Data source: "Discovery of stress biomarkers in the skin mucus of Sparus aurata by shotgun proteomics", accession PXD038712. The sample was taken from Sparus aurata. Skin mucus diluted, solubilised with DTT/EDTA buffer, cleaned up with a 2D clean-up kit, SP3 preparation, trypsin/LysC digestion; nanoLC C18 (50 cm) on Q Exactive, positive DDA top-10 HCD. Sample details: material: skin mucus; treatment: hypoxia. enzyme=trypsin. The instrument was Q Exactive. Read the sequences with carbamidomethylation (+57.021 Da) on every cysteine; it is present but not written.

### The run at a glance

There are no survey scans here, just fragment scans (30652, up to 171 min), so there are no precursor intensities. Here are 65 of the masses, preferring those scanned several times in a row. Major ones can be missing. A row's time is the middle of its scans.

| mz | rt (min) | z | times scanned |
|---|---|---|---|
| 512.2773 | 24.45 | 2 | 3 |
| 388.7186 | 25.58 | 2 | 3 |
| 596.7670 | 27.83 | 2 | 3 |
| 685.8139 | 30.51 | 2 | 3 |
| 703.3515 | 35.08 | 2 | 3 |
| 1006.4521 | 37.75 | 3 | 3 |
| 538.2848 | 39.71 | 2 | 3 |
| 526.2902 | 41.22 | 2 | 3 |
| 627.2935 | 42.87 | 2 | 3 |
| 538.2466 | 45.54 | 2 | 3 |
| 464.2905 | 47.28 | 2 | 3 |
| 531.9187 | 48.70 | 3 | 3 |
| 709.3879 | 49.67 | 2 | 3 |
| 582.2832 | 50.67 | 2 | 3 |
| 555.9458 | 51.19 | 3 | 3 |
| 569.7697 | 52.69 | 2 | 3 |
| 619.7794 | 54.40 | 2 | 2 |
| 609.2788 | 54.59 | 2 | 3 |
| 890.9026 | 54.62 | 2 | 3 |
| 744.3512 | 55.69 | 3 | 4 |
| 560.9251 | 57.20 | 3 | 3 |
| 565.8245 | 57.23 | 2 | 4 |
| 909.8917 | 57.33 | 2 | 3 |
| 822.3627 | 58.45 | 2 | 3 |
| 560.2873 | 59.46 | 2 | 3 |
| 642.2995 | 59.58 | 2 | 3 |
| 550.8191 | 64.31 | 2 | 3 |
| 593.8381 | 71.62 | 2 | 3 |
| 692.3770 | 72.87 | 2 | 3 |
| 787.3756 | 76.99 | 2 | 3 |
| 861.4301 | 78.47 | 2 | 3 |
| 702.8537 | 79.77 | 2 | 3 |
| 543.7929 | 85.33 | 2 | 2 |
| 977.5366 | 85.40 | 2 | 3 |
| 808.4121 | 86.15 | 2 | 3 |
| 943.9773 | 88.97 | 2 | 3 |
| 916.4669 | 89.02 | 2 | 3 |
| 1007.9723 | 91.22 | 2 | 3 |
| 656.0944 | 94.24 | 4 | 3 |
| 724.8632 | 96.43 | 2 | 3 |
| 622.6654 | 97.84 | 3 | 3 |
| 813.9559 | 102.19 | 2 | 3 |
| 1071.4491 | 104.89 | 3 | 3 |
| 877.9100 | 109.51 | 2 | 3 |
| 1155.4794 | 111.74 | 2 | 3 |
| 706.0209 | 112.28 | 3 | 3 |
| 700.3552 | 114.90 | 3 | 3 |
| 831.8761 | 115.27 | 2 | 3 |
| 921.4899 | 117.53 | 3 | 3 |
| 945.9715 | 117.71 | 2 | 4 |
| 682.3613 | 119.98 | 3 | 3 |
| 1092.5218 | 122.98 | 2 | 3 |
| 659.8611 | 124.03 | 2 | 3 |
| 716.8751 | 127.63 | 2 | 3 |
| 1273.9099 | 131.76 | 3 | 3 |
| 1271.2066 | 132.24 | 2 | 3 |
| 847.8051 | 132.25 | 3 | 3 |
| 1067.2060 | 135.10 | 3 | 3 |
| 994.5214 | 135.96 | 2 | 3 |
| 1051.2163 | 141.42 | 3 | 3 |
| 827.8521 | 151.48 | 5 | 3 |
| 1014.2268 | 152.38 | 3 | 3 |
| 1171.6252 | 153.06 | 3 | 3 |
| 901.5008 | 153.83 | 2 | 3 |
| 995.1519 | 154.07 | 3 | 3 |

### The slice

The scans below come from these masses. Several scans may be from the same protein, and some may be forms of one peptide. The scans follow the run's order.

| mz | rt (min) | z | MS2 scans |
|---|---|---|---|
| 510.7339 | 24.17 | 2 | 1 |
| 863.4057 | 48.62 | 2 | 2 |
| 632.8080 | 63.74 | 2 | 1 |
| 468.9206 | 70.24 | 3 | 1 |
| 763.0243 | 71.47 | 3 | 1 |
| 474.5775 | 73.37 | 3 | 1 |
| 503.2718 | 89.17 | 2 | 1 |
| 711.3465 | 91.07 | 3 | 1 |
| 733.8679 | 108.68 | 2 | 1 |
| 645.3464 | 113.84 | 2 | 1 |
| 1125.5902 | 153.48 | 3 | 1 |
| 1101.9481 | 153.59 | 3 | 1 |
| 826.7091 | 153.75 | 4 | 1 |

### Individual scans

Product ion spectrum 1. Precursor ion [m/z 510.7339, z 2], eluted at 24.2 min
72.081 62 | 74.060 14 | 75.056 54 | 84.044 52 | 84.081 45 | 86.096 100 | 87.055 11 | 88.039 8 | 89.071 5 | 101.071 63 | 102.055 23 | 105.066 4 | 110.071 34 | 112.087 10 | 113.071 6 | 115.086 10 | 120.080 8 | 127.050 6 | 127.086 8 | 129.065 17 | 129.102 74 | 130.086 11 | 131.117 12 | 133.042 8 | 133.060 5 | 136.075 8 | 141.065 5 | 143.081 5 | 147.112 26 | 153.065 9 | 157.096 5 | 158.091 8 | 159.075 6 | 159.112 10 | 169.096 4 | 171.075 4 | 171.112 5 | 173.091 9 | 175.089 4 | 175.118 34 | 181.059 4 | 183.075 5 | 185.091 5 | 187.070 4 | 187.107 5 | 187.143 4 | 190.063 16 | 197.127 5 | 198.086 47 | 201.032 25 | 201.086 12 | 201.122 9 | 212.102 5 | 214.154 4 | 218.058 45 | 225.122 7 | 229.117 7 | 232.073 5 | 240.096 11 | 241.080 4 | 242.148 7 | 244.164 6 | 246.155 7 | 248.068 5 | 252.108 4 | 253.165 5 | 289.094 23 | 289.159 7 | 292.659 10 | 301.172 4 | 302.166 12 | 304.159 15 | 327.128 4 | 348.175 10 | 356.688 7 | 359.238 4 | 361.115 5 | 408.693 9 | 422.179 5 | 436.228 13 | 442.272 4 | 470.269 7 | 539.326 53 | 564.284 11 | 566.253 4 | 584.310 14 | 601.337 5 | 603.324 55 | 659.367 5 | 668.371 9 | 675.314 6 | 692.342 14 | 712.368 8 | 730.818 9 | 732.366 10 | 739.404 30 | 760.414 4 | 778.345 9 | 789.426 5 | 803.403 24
Interpretation: GCAEPM[+15.9949]IAR
Reliability: 99%
From: Inosine-uridine preferring nucleoside hydrolase-like (LOC115576895, A0A671UFI0)
Ions assigned:
immonium L/I: 86.10
y5+: 603.32
y5-CH4SO+: 539.33
immonium E-H2O: 84.04
b2+: 218.06
y1+: 175.12
y7-CH4SO+: 739.40
y7+: 803.40
b3+: 289.09
immonium E: 102.06
a2+: 190.06
y5++: 302.17
y6+: 732.37
immonium R-NH3: 112.09
y6-CH4SO+: 668.37
immonium C(cam): 133.04
y1-NH3+: 158.09
y2+: 246.16
internal CAE: 361.12
y3+: 359.24
y4-CH4SO+: 442.27

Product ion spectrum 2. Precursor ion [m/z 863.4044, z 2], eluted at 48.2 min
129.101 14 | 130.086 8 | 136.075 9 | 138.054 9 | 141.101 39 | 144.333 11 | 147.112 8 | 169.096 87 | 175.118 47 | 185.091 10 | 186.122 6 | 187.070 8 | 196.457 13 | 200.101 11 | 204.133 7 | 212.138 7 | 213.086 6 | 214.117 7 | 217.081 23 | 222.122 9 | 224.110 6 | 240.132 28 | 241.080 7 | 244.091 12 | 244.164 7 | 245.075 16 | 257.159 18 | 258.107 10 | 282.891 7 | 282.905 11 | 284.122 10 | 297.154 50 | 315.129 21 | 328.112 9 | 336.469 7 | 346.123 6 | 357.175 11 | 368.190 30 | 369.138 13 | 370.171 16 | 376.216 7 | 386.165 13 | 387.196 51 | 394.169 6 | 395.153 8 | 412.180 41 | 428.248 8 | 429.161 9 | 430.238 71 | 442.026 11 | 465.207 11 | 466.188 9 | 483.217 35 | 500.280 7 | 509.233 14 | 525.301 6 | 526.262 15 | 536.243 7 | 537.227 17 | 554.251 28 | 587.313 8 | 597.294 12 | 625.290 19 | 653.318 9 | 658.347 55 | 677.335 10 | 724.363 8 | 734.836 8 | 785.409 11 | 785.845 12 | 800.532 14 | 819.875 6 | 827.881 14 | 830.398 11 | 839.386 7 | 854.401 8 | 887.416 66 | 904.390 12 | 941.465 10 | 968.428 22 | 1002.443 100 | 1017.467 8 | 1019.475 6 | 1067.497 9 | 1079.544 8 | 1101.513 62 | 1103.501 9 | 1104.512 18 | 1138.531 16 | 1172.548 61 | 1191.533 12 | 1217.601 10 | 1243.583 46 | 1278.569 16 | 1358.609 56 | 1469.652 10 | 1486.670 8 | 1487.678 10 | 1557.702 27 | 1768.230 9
Interpretation: not identified

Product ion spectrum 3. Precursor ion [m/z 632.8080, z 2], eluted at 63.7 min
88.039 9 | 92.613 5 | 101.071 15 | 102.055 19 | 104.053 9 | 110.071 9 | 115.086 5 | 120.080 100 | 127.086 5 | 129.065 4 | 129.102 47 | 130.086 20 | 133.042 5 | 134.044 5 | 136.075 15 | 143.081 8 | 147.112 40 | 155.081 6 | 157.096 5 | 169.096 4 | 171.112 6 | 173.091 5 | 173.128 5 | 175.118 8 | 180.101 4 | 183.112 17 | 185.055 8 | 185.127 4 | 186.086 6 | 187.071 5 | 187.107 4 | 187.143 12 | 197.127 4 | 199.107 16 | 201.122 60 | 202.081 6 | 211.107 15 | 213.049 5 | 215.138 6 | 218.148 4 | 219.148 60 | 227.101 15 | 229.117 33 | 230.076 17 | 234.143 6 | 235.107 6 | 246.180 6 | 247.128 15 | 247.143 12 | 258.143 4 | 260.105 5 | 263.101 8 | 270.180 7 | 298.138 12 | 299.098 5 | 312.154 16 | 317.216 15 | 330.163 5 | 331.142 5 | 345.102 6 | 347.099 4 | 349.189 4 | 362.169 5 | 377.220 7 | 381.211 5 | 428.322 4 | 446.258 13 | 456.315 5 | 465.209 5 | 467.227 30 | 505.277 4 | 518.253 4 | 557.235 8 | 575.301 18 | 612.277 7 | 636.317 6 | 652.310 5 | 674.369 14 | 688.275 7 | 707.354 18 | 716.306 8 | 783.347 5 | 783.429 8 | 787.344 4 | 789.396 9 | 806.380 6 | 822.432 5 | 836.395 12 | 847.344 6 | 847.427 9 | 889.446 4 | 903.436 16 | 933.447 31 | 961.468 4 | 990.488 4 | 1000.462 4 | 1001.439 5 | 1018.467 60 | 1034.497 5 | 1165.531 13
Interpretation: VFDNDVEEGLK
Reliability: 99%
From: Eukaryotic translation initiation factor 2 subunit 2 (EIF2S2, A0A671VTR2)
Ions assigned:
immonium F: 120.08
a2+: 219.15
y9+: 1018.47
y1-H2O+: 129.10
y1+: 147.11
y1-NH3+: 130.09
immonium E: 102.06
y5+: 575.30
y8+: 903.44
y3+: 317.22
y6+: 674.37
y10+: 1165.53
y4+: 446.26
b2+: 247.14
y7+: 789.40
immonium D: 88.04
internal DND: 345.10
y9-NH3+: 1001.44
b3+: 362.17
y9-H2O+: 1000.46

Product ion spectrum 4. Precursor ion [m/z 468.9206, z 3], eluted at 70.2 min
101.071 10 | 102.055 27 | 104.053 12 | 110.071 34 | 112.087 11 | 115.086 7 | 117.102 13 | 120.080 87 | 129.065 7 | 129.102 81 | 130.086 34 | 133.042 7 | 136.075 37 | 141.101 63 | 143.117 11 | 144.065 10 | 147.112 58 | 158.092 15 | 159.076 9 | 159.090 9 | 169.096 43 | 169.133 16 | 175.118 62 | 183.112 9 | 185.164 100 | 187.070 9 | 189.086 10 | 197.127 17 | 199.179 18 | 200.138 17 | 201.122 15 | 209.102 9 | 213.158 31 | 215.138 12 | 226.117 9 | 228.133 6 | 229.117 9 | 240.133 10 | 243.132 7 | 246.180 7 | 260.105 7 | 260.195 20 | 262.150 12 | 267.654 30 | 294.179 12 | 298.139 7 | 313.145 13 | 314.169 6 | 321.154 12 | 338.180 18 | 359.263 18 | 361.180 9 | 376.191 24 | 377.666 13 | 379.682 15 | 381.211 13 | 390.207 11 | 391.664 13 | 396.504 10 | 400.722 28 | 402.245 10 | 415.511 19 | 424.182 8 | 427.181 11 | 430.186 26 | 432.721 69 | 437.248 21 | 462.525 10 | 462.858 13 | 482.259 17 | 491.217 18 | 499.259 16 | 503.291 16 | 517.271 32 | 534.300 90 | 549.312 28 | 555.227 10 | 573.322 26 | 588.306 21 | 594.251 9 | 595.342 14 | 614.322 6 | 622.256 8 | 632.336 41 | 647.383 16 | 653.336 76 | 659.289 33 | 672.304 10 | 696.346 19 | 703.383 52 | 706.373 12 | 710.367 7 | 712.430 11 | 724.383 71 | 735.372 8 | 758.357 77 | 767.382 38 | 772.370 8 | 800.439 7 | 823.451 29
Interpretation: VCNRLDIPVYR
Reliability: 99%
From: Inosine-uridine preferring nucleoside hydrolase-like (LOC115576895, A0A671UFI0)
Ions assigned:
y4+: 534.30
b6+: 758.36
y10++: 653.34
y1+: 175.12
immonium Y: 136.08
y4-NH3+: 517.27
y4++: 267.65
y9++: 573.32
y3+: 437.25
y2+: 338.18
y5+: 647.38
internal NRLD: 499.26
y1-NH3+: 158.09
b6++: 379.68
y2-NH3+: 321.15
immonium R-NH3: 112.09
immonium C(cam): 133.04
b2+: 260.11

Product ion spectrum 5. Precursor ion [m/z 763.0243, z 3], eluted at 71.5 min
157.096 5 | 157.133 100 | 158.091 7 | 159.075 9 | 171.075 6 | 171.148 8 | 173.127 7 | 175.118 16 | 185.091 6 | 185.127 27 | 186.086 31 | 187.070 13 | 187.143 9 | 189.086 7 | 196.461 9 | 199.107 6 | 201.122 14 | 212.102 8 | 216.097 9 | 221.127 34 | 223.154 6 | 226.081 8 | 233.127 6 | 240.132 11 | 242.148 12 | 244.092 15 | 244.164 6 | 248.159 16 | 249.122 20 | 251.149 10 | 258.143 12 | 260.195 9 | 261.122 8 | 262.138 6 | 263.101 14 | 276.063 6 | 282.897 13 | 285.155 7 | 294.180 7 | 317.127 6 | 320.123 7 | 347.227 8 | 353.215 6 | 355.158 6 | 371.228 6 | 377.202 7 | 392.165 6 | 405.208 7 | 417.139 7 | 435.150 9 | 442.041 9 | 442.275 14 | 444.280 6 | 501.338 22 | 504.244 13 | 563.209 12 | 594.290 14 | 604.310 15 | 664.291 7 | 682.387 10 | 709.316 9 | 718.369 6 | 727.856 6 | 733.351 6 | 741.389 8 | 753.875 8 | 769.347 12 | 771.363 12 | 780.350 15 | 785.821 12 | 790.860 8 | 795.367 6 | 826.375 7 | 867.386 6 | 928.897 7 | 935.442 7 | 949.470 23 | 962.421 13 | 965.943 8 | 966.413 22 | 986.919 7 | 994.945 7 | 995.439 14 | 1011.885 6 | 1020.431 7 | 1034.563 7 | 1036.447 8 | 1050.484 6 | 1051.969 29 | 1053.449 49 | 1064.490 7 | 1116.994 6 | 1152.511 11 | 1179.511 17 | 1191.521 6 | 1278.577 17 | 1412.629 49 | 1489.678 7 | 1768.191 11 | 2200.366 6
Interpretation: AIGDFDQKPYVSGEADCSVTK
Reliability: 99%
From: Protein phosphatase 1E (ppm1f, A0A671VGB9)
Ions assigned:
a2+: 157.13
y13+: 1412.63
y10+: 1053.45
y19++: 1051.97
b2+: 185.13
y9+: 966.41
y2+: 248.16
y7+: 780.35
y5+: 594.29
b5+: 504.24
b3+: 242.15
y11+: 1152.51
y6+: 709.32
internal GDFD: 435.15
y3+: 347.23
y17++: 965.94
b14-H2O+: 1489.68
internal GDF: 320.12
y15-NH3++: 826.38
y6++: 355.16

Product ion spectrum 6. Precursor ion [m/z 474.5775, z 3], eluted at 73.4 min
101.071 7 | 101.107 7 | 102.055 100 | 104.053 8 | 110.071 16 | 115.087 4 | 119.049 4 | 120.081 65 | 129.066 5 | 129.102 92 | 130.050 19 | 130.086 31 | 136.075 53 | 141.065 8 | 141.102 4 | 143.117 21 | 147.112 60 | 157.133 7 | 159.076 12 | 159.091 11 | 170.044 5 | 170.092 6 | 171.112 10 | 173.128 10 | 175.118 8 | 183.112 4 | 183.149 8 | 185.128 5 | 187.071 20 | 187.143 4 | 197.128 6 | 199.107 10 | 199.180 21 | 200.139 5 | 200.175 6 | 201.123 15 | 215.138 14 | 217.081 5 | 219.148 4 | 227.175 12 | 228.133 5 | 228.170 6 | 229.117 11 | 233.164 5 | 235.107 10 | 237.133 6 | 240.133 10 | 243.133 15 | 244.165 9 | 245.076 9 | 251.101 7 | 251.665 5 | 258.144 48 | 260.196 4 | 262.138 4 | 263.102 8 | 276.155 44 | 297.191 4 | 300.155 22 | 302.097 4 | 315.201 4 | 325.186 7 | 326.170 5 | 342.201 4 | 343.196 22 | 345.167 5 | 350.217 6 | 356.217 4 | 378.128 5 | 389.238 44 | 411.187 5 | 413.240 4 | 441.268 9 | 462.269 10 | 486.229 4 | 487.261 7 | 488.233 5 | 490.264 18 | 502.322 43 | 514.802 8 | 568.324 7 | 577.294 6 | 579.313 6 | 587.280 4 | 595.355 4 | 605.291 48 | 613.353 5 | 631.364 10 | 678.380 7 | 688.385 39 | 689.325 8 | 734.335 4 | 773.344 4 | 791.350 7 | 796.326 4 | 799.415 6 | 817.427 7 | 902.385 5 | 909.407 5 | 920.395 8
Interpretation: KVDFDEGELLEK
Reliability: 99%
From: Eukaryotic translation initiation factor 2 subunit 2 (EIF2S2, A0A671VTR2)
Ions assigned:
immonium E: 102.06
y1-H2O+: 129.10
immonium F: 120.08
y1+: 147.11
y2-H2O+: 258.14
b5+: 605.29
y2+: 276.16
y3+: 389.24
y4+: 502.32
y6+: 688.39
y1-NH3+: 130.09
internal GEL: 300.16
b3+: 343.20
internal LL-CO: 199.18
internal EG: 187.07
b4+: 490.26
internal EL: 243.13
internal EL-CO: 215.14
internal LL: 227.18
internal EG-CO: 159.08
y5+: 631.36
a4+: 462.27
internal DF-CO: 235.11
internal DE: 245.08
b8+: 920.40
internal DF: 263.10
b3-H2O+: 325.19
a1+: 101.11
y7+: 817.43
b7+: 791.35
b2+: 228.17
a5+: 577.29
a2+: 200.18
y7-H2O+: 799.42
y5-H2O+: 613.35
internal DE-CO: 217.08
b3-NH3+: 326.17
internal DFD: 378.13
y4++: 251.67
b8-H2O+: 902.39
internal ELL: 356.22
b6+: 734.34
b7-H2O+: 773.34
internal GELL: 413.24
b5-H2O+: 587.28
a3+: 315.20
internal DEG: 302.10

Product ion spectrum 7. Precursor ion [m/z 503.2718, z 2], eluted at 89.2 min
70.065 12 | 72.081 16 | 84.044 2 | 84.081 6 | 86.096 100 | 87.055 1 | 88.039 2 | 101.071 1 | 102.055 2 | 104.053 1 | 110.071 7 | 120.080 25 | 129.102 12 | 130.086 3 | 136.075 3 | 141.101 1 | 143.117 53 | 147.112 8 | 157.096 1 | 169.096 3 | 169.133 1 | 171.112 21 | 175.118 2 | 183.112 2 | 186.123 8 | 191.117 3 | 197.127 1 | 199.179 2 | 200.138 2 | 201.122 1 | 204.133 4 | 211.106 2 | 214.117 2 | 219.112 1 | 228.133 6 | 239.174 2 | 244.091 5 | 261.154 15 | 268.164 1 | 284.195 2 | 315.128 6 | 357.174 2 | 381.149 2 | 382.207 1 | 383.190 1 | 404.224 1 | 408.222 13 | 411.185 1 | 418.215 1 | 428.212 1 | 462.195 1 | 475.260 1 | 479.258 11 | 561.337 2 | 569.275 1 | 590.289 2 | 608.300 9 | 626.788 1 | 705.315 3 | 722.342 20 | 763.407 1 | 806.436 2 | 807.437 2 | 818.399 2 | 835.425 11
Interpretation: GLLNEAFGGK
Reliability: 99%
From: Glycine N-methyltransferase (GNMT, A0A671WPK4)
Ions assigned:
immonium L/I: 86.10
a2+: 143.12
immonium F: 120.08
b2+: 171.11
y7+: 722.34
y3+: 261.15
y4+: 408.22
y1-H2O+: 129.10
y8+: 835.43
y5+: 479.26
y6+: 608.30
y2-H2O+: 186.12
y1+: 147.11
immonium K-NH3: 84.08
internal LN: 228.13
internal NEA: 315.13
internal NE: 244.09
y2+: 204.13
internal AF-CO: 191.12
y1-NH3+: 130.09
y7-NH3+: 705.32
y6-H2O+: 590.29
b3+: 284.20
internal LNE: 357.17
immonium E: 102.06
immonium E-H2O: 84.04
y8-NH3+: 818.40
internal LN-CO: 200.14
internal NEAF: 462.20
internal AF: 219.11
immonium N: 87.06
y8++: 418.22
internal LNEA: 428.21

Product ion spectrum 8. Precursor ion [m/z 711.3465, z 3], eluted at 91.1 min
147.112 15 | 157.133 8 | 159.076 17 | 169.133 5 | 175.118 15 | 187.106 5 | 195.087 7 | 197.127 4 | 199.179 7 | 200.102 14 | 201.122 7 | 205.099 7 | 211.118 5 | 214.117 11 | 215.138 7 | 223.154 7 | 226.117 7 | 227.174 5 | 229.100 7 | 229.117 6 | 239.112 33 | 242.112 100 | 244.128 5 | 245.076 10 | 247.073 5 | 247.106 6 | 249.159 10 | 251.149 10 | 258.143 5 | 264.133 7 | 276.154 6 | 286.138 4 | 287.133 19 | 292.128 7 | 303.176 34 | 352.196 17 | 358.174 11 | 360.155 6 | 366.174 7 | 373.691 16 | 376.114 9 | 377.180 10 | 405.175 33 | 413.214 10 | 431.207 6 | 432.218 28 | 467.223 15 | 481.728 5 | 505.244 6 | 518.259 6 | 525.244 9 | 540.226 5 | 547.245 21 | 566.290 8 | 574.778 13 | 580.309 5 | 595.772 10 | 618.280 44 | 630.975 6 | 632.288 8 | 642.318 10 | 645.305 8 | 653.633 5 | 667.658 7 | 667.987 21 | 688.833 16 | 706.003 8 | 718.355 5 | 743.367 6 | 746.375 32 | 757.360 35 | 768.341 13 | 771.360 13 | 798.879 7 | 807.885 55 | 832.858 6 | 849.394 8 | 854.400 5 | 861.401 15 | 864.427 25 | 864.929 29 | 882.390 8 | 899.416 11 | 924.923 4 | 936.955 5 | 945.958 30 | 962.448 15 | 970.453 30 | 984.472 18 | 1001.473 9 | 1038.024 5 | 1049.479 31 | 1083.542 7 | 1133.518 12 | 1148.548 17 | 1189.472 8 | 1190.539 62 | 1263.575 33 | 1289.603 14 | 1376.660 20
Interpretation: SRNQTFDSIVFFYHNEK
Reliability: 90%
From: Ig-like domain-containing protein (A0A671TNC1)
Ions assigned:
b9+: 1049.48
y7+: 984.47
b10+: 1148.55
y1+: 147.11
b10++: 574.78
b3+: 358.17
y10++: 642.32
b9++: 525.24
b7+: 849.39
y8+: 1083.54
y4++: 264.13
y2+: 276.15
y2-H2O+: 258.14
Looks chimeric with: SAQAIEDMVGYAQETQHEK/3 at m/z 712.33, with b2+ 159.08, b3+ 287.13, y3+ 413.21, y6+ 771.36, y7+ 899.42, y8+ 970.45, y9+ 1133.52, y10+ 1190.54, y11+ 1289.60

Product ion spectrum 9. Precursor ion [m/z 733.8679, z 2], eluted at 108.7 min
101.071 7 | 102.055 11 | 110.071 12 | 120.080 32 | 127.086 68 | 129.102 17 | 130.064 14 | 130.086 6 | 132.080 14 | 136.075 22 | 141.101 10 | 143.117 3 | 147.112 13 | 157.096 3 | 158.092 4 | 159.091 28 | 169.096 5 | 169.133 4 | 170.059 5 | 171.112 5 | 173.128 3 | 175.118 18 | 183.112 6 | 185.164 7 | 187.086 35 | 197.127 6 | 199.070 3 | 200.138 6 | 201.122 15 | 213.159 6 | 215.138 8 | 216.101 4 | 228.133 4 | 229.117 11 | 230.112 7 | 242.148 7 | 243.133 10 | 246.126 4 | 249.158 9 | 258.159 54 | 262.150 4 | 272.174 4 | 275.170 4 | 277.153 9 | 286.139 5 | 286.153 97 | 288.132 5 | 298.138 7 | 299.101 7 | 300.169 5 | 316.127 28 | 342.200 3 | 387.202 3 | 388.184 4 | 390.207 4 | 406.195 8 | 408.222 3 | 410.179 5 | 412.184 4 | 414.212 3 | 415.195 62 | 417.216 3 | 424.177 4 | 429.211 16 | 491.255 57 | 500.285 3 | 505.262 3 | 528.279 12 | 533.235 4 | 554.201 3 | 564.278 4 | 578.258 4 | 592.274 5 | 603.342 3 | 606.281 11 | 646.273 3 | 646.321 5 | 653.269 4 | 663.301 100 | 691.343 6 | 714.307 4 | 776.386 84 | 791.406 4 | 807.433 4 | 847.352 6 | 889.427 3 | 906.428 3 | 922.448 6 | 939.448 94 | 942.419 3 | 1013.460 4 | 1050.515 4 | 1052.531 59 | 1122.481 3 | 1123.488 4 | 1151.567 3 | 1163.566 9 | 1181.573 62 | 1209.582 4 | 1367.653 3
Interpretation: VWELYIGDTQSR
Reliability: 99%
From: Glycine N-methyltransferase (GNMT, A0A671WPK4)
Ions assigned:
y6+: 663.30
b2+: 286.15
y8+: 939.45
y7+: 776.39
b3+: 415.20
y10+: 1181.57
y9+: 1052.53
y4+: 491.26
a2+: 258.16
internal WE: 316.13
immonium W: 159.09
immonium Y: 136.08
y1+: 175.12
internal WEL: 429.21
b4+: 528.28
y5+: 606.28
immonium E: 102.06
internal EL: 243.13
y10-H2O+: 1163.57
internal LY: 277.15
internal LY-CO: 249.16
internal EL-CO: 215.14
internal ELY: 406.20
internal TQ: 230.11
immonium Q: 101.07
b5+: 691.34
internal WELY: 592.27
internal IG: 171.11
internal WE-CO: 288.13
internal IGD: 286.14
internal ELY-H2O: 388.18
y2+: 262.15
y3+: 390.21
y1-NH3+: 158.09
internal IG-CO: 143.12
a3+: 387.20
a4+: 500.29
y6-NH3+: 646.27
y11+: 1367.65

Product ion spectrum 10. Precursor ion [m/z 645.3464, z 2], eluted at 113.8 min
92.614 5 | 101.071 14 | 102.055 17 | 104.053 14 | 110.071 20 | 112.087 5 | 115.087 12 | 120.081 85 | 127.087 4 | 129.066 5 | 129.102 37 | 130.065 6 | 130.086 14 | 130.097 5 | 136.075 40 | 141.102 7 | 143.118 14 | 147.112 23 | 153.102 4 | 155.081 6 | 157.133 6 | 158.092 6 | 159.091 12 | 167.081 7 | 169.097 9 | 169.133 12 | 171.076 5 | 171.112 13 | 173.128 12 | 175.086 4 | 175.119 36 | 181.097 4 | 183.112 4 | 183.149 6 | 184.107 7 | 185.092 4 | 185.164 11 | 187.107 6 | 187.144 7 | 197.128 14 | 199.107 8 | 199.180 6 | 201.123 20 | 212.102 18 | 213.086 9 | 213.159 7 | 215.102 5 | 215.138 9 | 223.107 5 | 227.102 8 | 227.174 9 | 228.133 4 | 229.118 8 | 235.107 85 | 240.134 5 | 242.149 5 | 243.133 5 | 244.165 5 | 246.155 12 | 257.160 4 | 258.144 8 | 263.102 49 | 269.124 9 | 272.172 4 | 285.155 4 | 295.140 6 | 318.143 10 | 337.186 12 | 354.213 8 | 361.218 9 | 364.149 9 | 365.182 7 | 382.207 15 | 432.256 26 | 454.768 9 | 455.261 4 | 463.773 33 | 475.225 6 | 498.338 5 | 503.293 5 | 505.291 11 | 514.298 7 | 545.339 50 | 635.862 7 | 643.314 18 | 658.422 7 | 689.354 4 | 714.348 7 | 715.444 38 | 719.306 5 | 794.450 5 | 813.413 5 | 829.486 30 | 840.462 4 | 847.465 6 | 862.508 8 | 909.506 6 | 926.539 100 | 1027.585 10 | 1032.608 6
Interpretation: DFTPNGIIASVR
Reliability: 99%
From: ATP synthase subunit f (ATP5J2, A0A0F6MX12)
Ions assigned:
y9+: 926.54
a2+: 235.11
immonium F: 120.08
y5+: 545.34
b2+: 263.10
y7+: 715.44
y1+: 175.12
y9++: 463.77
y8+: 829.49
y4+: 432.26
internal PN: 212.10
internal PNGI: 382.21
internal GI-CO: 143.12
internal GI: 171.11
y10-H2O++: 505.29
y10+: 1027.59
b3+: 364.15
y3+: 361.22
internal II: 227.17
y9-H2O++: 454.77
internal PNG: 269.12
internal SV-H2O: 169.10
internal TP: 199.11
internal ASV: 258.14
y10++: 514.30
y6+: 658.42
internal PN-CO: 184.11
y1-NH3+: 158.09
internal II-CO: 199.18
internal SV: 187.11
y9-NH3+: 909.51
immonium R-NH3: 112.09
internal ASV-H2O: 240.13
y9-NH3++: 455.26
internal TP-H2O: 181.10
internal NGI: 285.16
y2-NH3+: 257.16

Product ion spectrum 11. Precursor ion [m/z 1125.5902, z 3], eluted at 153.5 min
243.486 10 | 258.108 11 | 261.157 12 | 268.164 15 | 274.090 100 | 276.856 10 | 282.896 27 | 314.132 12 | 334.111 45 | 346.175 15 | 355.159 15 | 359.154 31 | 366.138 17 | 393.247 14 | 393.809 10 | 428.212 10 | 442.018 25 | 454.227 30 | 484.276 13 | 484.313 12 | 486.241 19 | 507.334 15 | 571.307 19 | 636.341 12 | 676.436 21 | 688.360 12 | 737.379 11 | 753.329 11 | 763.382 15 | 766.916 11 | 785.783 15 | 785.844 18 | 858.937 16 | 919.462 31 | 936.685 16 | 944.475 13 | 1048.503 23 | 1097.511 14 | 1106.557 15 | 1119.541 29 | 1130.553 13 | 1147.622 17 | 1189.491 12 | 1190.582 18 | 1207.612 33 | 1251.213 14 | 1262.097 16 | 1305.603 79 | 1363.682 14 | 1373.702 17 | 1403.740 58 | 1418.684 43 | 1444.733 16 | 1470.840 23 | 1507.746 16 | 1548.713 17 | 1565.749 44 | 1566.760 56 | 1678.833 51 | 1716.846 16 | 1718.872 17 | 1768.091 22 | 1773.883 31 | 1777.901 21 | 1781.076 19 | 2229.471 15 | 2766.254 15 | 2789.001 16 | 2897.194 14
Interpretation: GLPFTATPQEVLSFLGPESPVTDDAEGLLFVK
Reliability: 90%
From: Epithelial splicing regulatory protein 2 (ESRP2, A0A671VGH8)
Ions assigned:
y13+: 1403.74
y11+: 1207.61
y17+: 1773.88
y6+: 676.44
y11-NH3+: 1190.58
y16++: 858.94
y16+: 1716.85
b3+: 268.16
y10+: 1106.56
y3+: 393.25
b7+: 688.36
y14-NH3++: 737.38

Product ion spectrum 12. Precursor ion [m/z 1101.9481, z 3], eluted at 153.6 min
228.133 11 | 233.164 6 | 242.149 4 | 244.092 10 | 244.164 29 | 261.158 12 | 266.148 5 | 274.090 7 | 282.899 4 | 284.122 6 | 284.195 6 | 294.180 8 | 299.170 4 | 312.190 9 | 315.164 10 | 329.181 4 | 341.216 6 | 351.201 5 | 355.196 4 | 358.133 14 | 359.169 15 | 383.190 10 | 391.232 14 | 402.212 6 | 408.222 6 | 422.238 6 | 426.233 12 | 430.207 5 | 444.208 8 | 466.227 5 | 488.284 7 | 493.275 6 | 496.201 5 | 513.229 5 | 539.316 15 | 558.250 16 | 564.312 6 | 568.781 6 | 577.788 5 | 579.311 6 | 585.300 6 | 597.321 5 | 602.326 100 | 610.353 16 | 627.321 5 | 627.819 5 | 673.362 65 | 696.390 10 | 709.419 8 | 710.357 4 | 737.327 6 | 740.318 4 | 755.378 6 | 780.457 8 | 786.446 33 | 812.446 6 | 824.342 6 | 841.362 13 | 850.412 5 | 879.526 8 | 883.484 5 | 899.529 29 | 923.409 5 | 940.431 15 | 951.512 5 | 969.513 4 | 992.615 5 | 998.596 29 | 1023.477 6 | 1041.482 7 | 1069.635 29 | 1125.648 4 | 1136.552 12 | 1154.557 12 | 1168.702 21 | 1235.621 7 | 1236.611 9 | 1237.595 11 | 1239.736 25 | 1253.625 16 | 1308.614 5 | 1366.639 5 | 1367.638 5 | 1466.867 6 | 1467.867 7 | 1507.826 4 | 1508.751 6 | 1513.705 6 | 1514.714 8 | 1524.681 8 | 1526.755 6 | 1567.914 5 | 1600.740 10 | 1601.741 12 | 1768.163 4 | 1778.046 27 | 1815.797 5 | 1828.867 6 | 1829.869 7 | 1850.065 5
Interpretation: TVNENPGEVTLVTTAPLTNLAVAVLLAPNFPK
Reliability: 99%
From: Inosine-uridine preferring nucleoside hydrolase-like (LOC115576895, A0A671UFI0)
Ions assigned:
y5+: 602.33
y6+: 673.36
y7+: 786.45
y10+: 1069.64
y8+: 899.53
y2+: 244.16
y9+: 998.60
y17+: 1778.05
y12+: 1239.74
y11+: 1168.70
b12+: 1253.63
b5+: 558.25
internal PLTNLA: 610.35
internal PLTNL: 539.32
internal PNF: 359.17
b9+: 940.43
y3+: 391.23
internal NEN: 358.13
b8+: 841.36
b11-H2O+: 1136.55
internal PLTN: 426.23
b11+: 1154.56
internal NL: 228.13
internal NE: 244.09
b3+: 315.16
internal PGEV: 383.19
internal PLT: 312.19
b12-NH3+: 1236.61
b4+: 444.21
internal PLT-H2O: 294.18
b12-H2O+: 1235.62
y14+ M+1: 1467.87
b10+: 1041.48
internal PGE: 284.12
internal LAV: 284.20
b10-H2O+: 1023.48
y14+: 1466.87
b8-NH3+: 824.34
b15-H2O+: 1508.75
b15+: 1526.76
y5-NH3+: 585.30
internal AVAV: 341.22
y15+: 1567.91
internal PGEVTL: 597.32
internal APNF: 430.21
b9-NH3+: 923.41
internal LTN: 329.18
internal NLA: 299.17
internal AVA: 242.15

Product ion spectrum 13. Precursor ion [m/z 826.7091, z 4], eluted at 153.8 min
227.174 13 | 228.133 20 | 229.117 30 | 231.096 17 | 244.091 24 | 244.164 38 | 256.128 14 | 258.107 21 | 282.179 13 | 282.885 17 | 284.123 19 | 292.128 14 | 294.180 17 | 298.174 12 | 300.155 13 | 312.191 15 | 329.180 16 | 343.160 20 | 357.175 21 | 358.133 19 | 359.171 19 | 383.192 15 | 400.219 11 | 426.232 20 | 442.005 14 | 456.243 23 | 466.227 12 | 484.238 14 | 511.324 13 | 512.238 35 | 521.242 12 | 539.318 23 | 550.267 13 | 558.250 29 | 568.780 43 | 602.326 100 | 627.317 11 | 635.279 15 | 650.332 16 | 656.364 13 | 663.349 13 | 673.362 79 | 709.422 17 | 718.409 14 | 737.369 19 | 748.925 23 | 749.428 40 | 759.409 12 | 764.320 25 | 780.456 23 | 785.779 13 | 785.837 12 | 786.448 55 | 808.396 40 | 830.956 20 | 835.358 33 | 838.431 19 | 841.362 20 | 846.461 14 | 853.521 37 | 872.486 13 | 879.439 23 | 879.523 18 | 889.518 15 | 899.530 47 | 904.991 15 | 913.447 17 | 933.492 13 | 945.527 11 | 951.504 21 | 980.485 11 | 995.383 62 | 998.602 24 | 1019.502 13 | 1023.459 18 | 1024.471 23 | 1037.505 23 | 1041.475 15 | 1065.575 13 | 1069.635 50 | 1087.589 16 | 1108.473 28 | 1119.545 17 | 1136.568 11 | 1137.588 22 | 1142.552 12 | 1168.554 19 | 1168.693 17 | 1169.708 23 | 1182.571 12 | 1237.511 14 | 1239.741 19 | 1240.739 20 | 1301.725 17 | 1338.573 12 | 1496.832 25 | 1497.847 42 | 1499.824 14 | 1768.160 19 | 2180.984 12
The same neutral mass as scan 12, at another charge and at about the same time. The peaks in common include that scan's y5+, y6+, y7+, y8+, y9+, y10+, y11+ and y12+.
Interpretation: TVNENPGEVTLVTTAPLTNLAVAVLLAPNFPK
Reliability: 90%
From: Inosine-uridine preferring nucleoside hydrolase-like (LOC115576895, A0A671UFI0)
Ions assigned:
y5+: 602.33
y6+: 673.36
y7+: 786.45
y10+: 1069.64
y8+: 899.53
y2+: 244.16
b5+: 558.25
y9+: 998.60
internal PLTNL: 539.32
b8+: 841.36
y12+ M+1: 1240.74
internal PLTN: 426.23
internal VNE: 343.16
internal PGE: 284.12
internal NEN: 358.13
internal PNF: 359.17
y12+: 1239.74
b10-H2O+: 1023.46
y11+: 1168.69
internal PLT-H2O: 294.18
internal LTN: 329.18
b10+: 1041.48
internal PLT: 312.19
internal PGEV: 383.19
y17++: 889.52
internal PGEVT: 484.24
internal APL: 282.18
internal TNLA: 400.22

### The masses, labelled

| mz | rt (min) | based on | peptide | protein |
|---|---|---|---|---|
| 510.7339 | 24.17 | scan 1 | GCAEPM[+15.9949]IAR | Inosine-uridine preferring nucleoside hydrolase-like (A0A671UFI0) |
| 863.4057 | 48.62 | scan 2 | unknown | - |
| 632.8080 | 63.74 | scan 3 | VFDNDVEEGLK | EIF2S2 |
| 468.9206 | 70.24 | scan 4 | VCNRLDIPVYR | Inosine-uridine preferring nucleoside hydrolase-like (A0A671UFI0) |
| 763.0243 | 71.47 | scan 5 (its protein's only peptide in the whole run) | AIGDFDQKPYVSGEADCSVTK | ppm1f (rests on one peptide) |
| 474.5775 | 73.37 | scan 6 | KVDFDEGELLEK | EIF2S2 |
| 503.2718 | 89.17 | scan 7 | GLLNEAFGGK | GNMT |
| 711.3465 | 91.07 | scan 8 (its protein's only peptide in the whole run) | SRNQTFDSIVFFYHNEK | Ig-like domain-containing protein (A0A671TNC1) (rests on one peptide) |
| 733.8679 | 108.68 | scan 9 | VWELYIGDTQSR | GNMT |
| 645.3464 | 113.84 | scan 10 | DFTPNGIIASVR | ATP5J2 |
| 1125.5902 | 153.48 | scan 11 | GLPFTATPQEVLSFLGPESPVTDDAEGLLFVK | ESRP2 |
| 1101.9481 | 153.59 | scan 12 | TVNENPGEVTLVTTAPLTNLAVAVLLAPNFPK | Inosine-uridine preferring nucleoside hydrolase-like (A0A671UFI0) |
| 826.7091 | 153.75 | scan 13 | TVNENPGEVTLVTTAPLTNLAVAVLLAPNFPK | Inosine-uridine preferring nucleoside hydrolase-like (A0A671UFI0) |

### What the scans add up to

- Scans 1, 4, 12 and 13: 3 peptides of Inosine-uridine preferring nucleoside hydrolase-like (LOC115576895, A0A671UFI0). These scans cover residues 213-232 and 270-301 of its 472 residues.
- Scans 3 and 6: 2 peptides of Eukaryotic translation initiation factor 2 subunit 2 (EIF2S2, A0A671VTR2). These scans cover residues 114-124 and 154-165 of its 356 residues.
- Scans 7 and 9: 2 peptides of Glycine N-methyltransferase (GNMT, A0A671WPK4). These scans cover residues 31-42 and 255-264 of its 295 residues.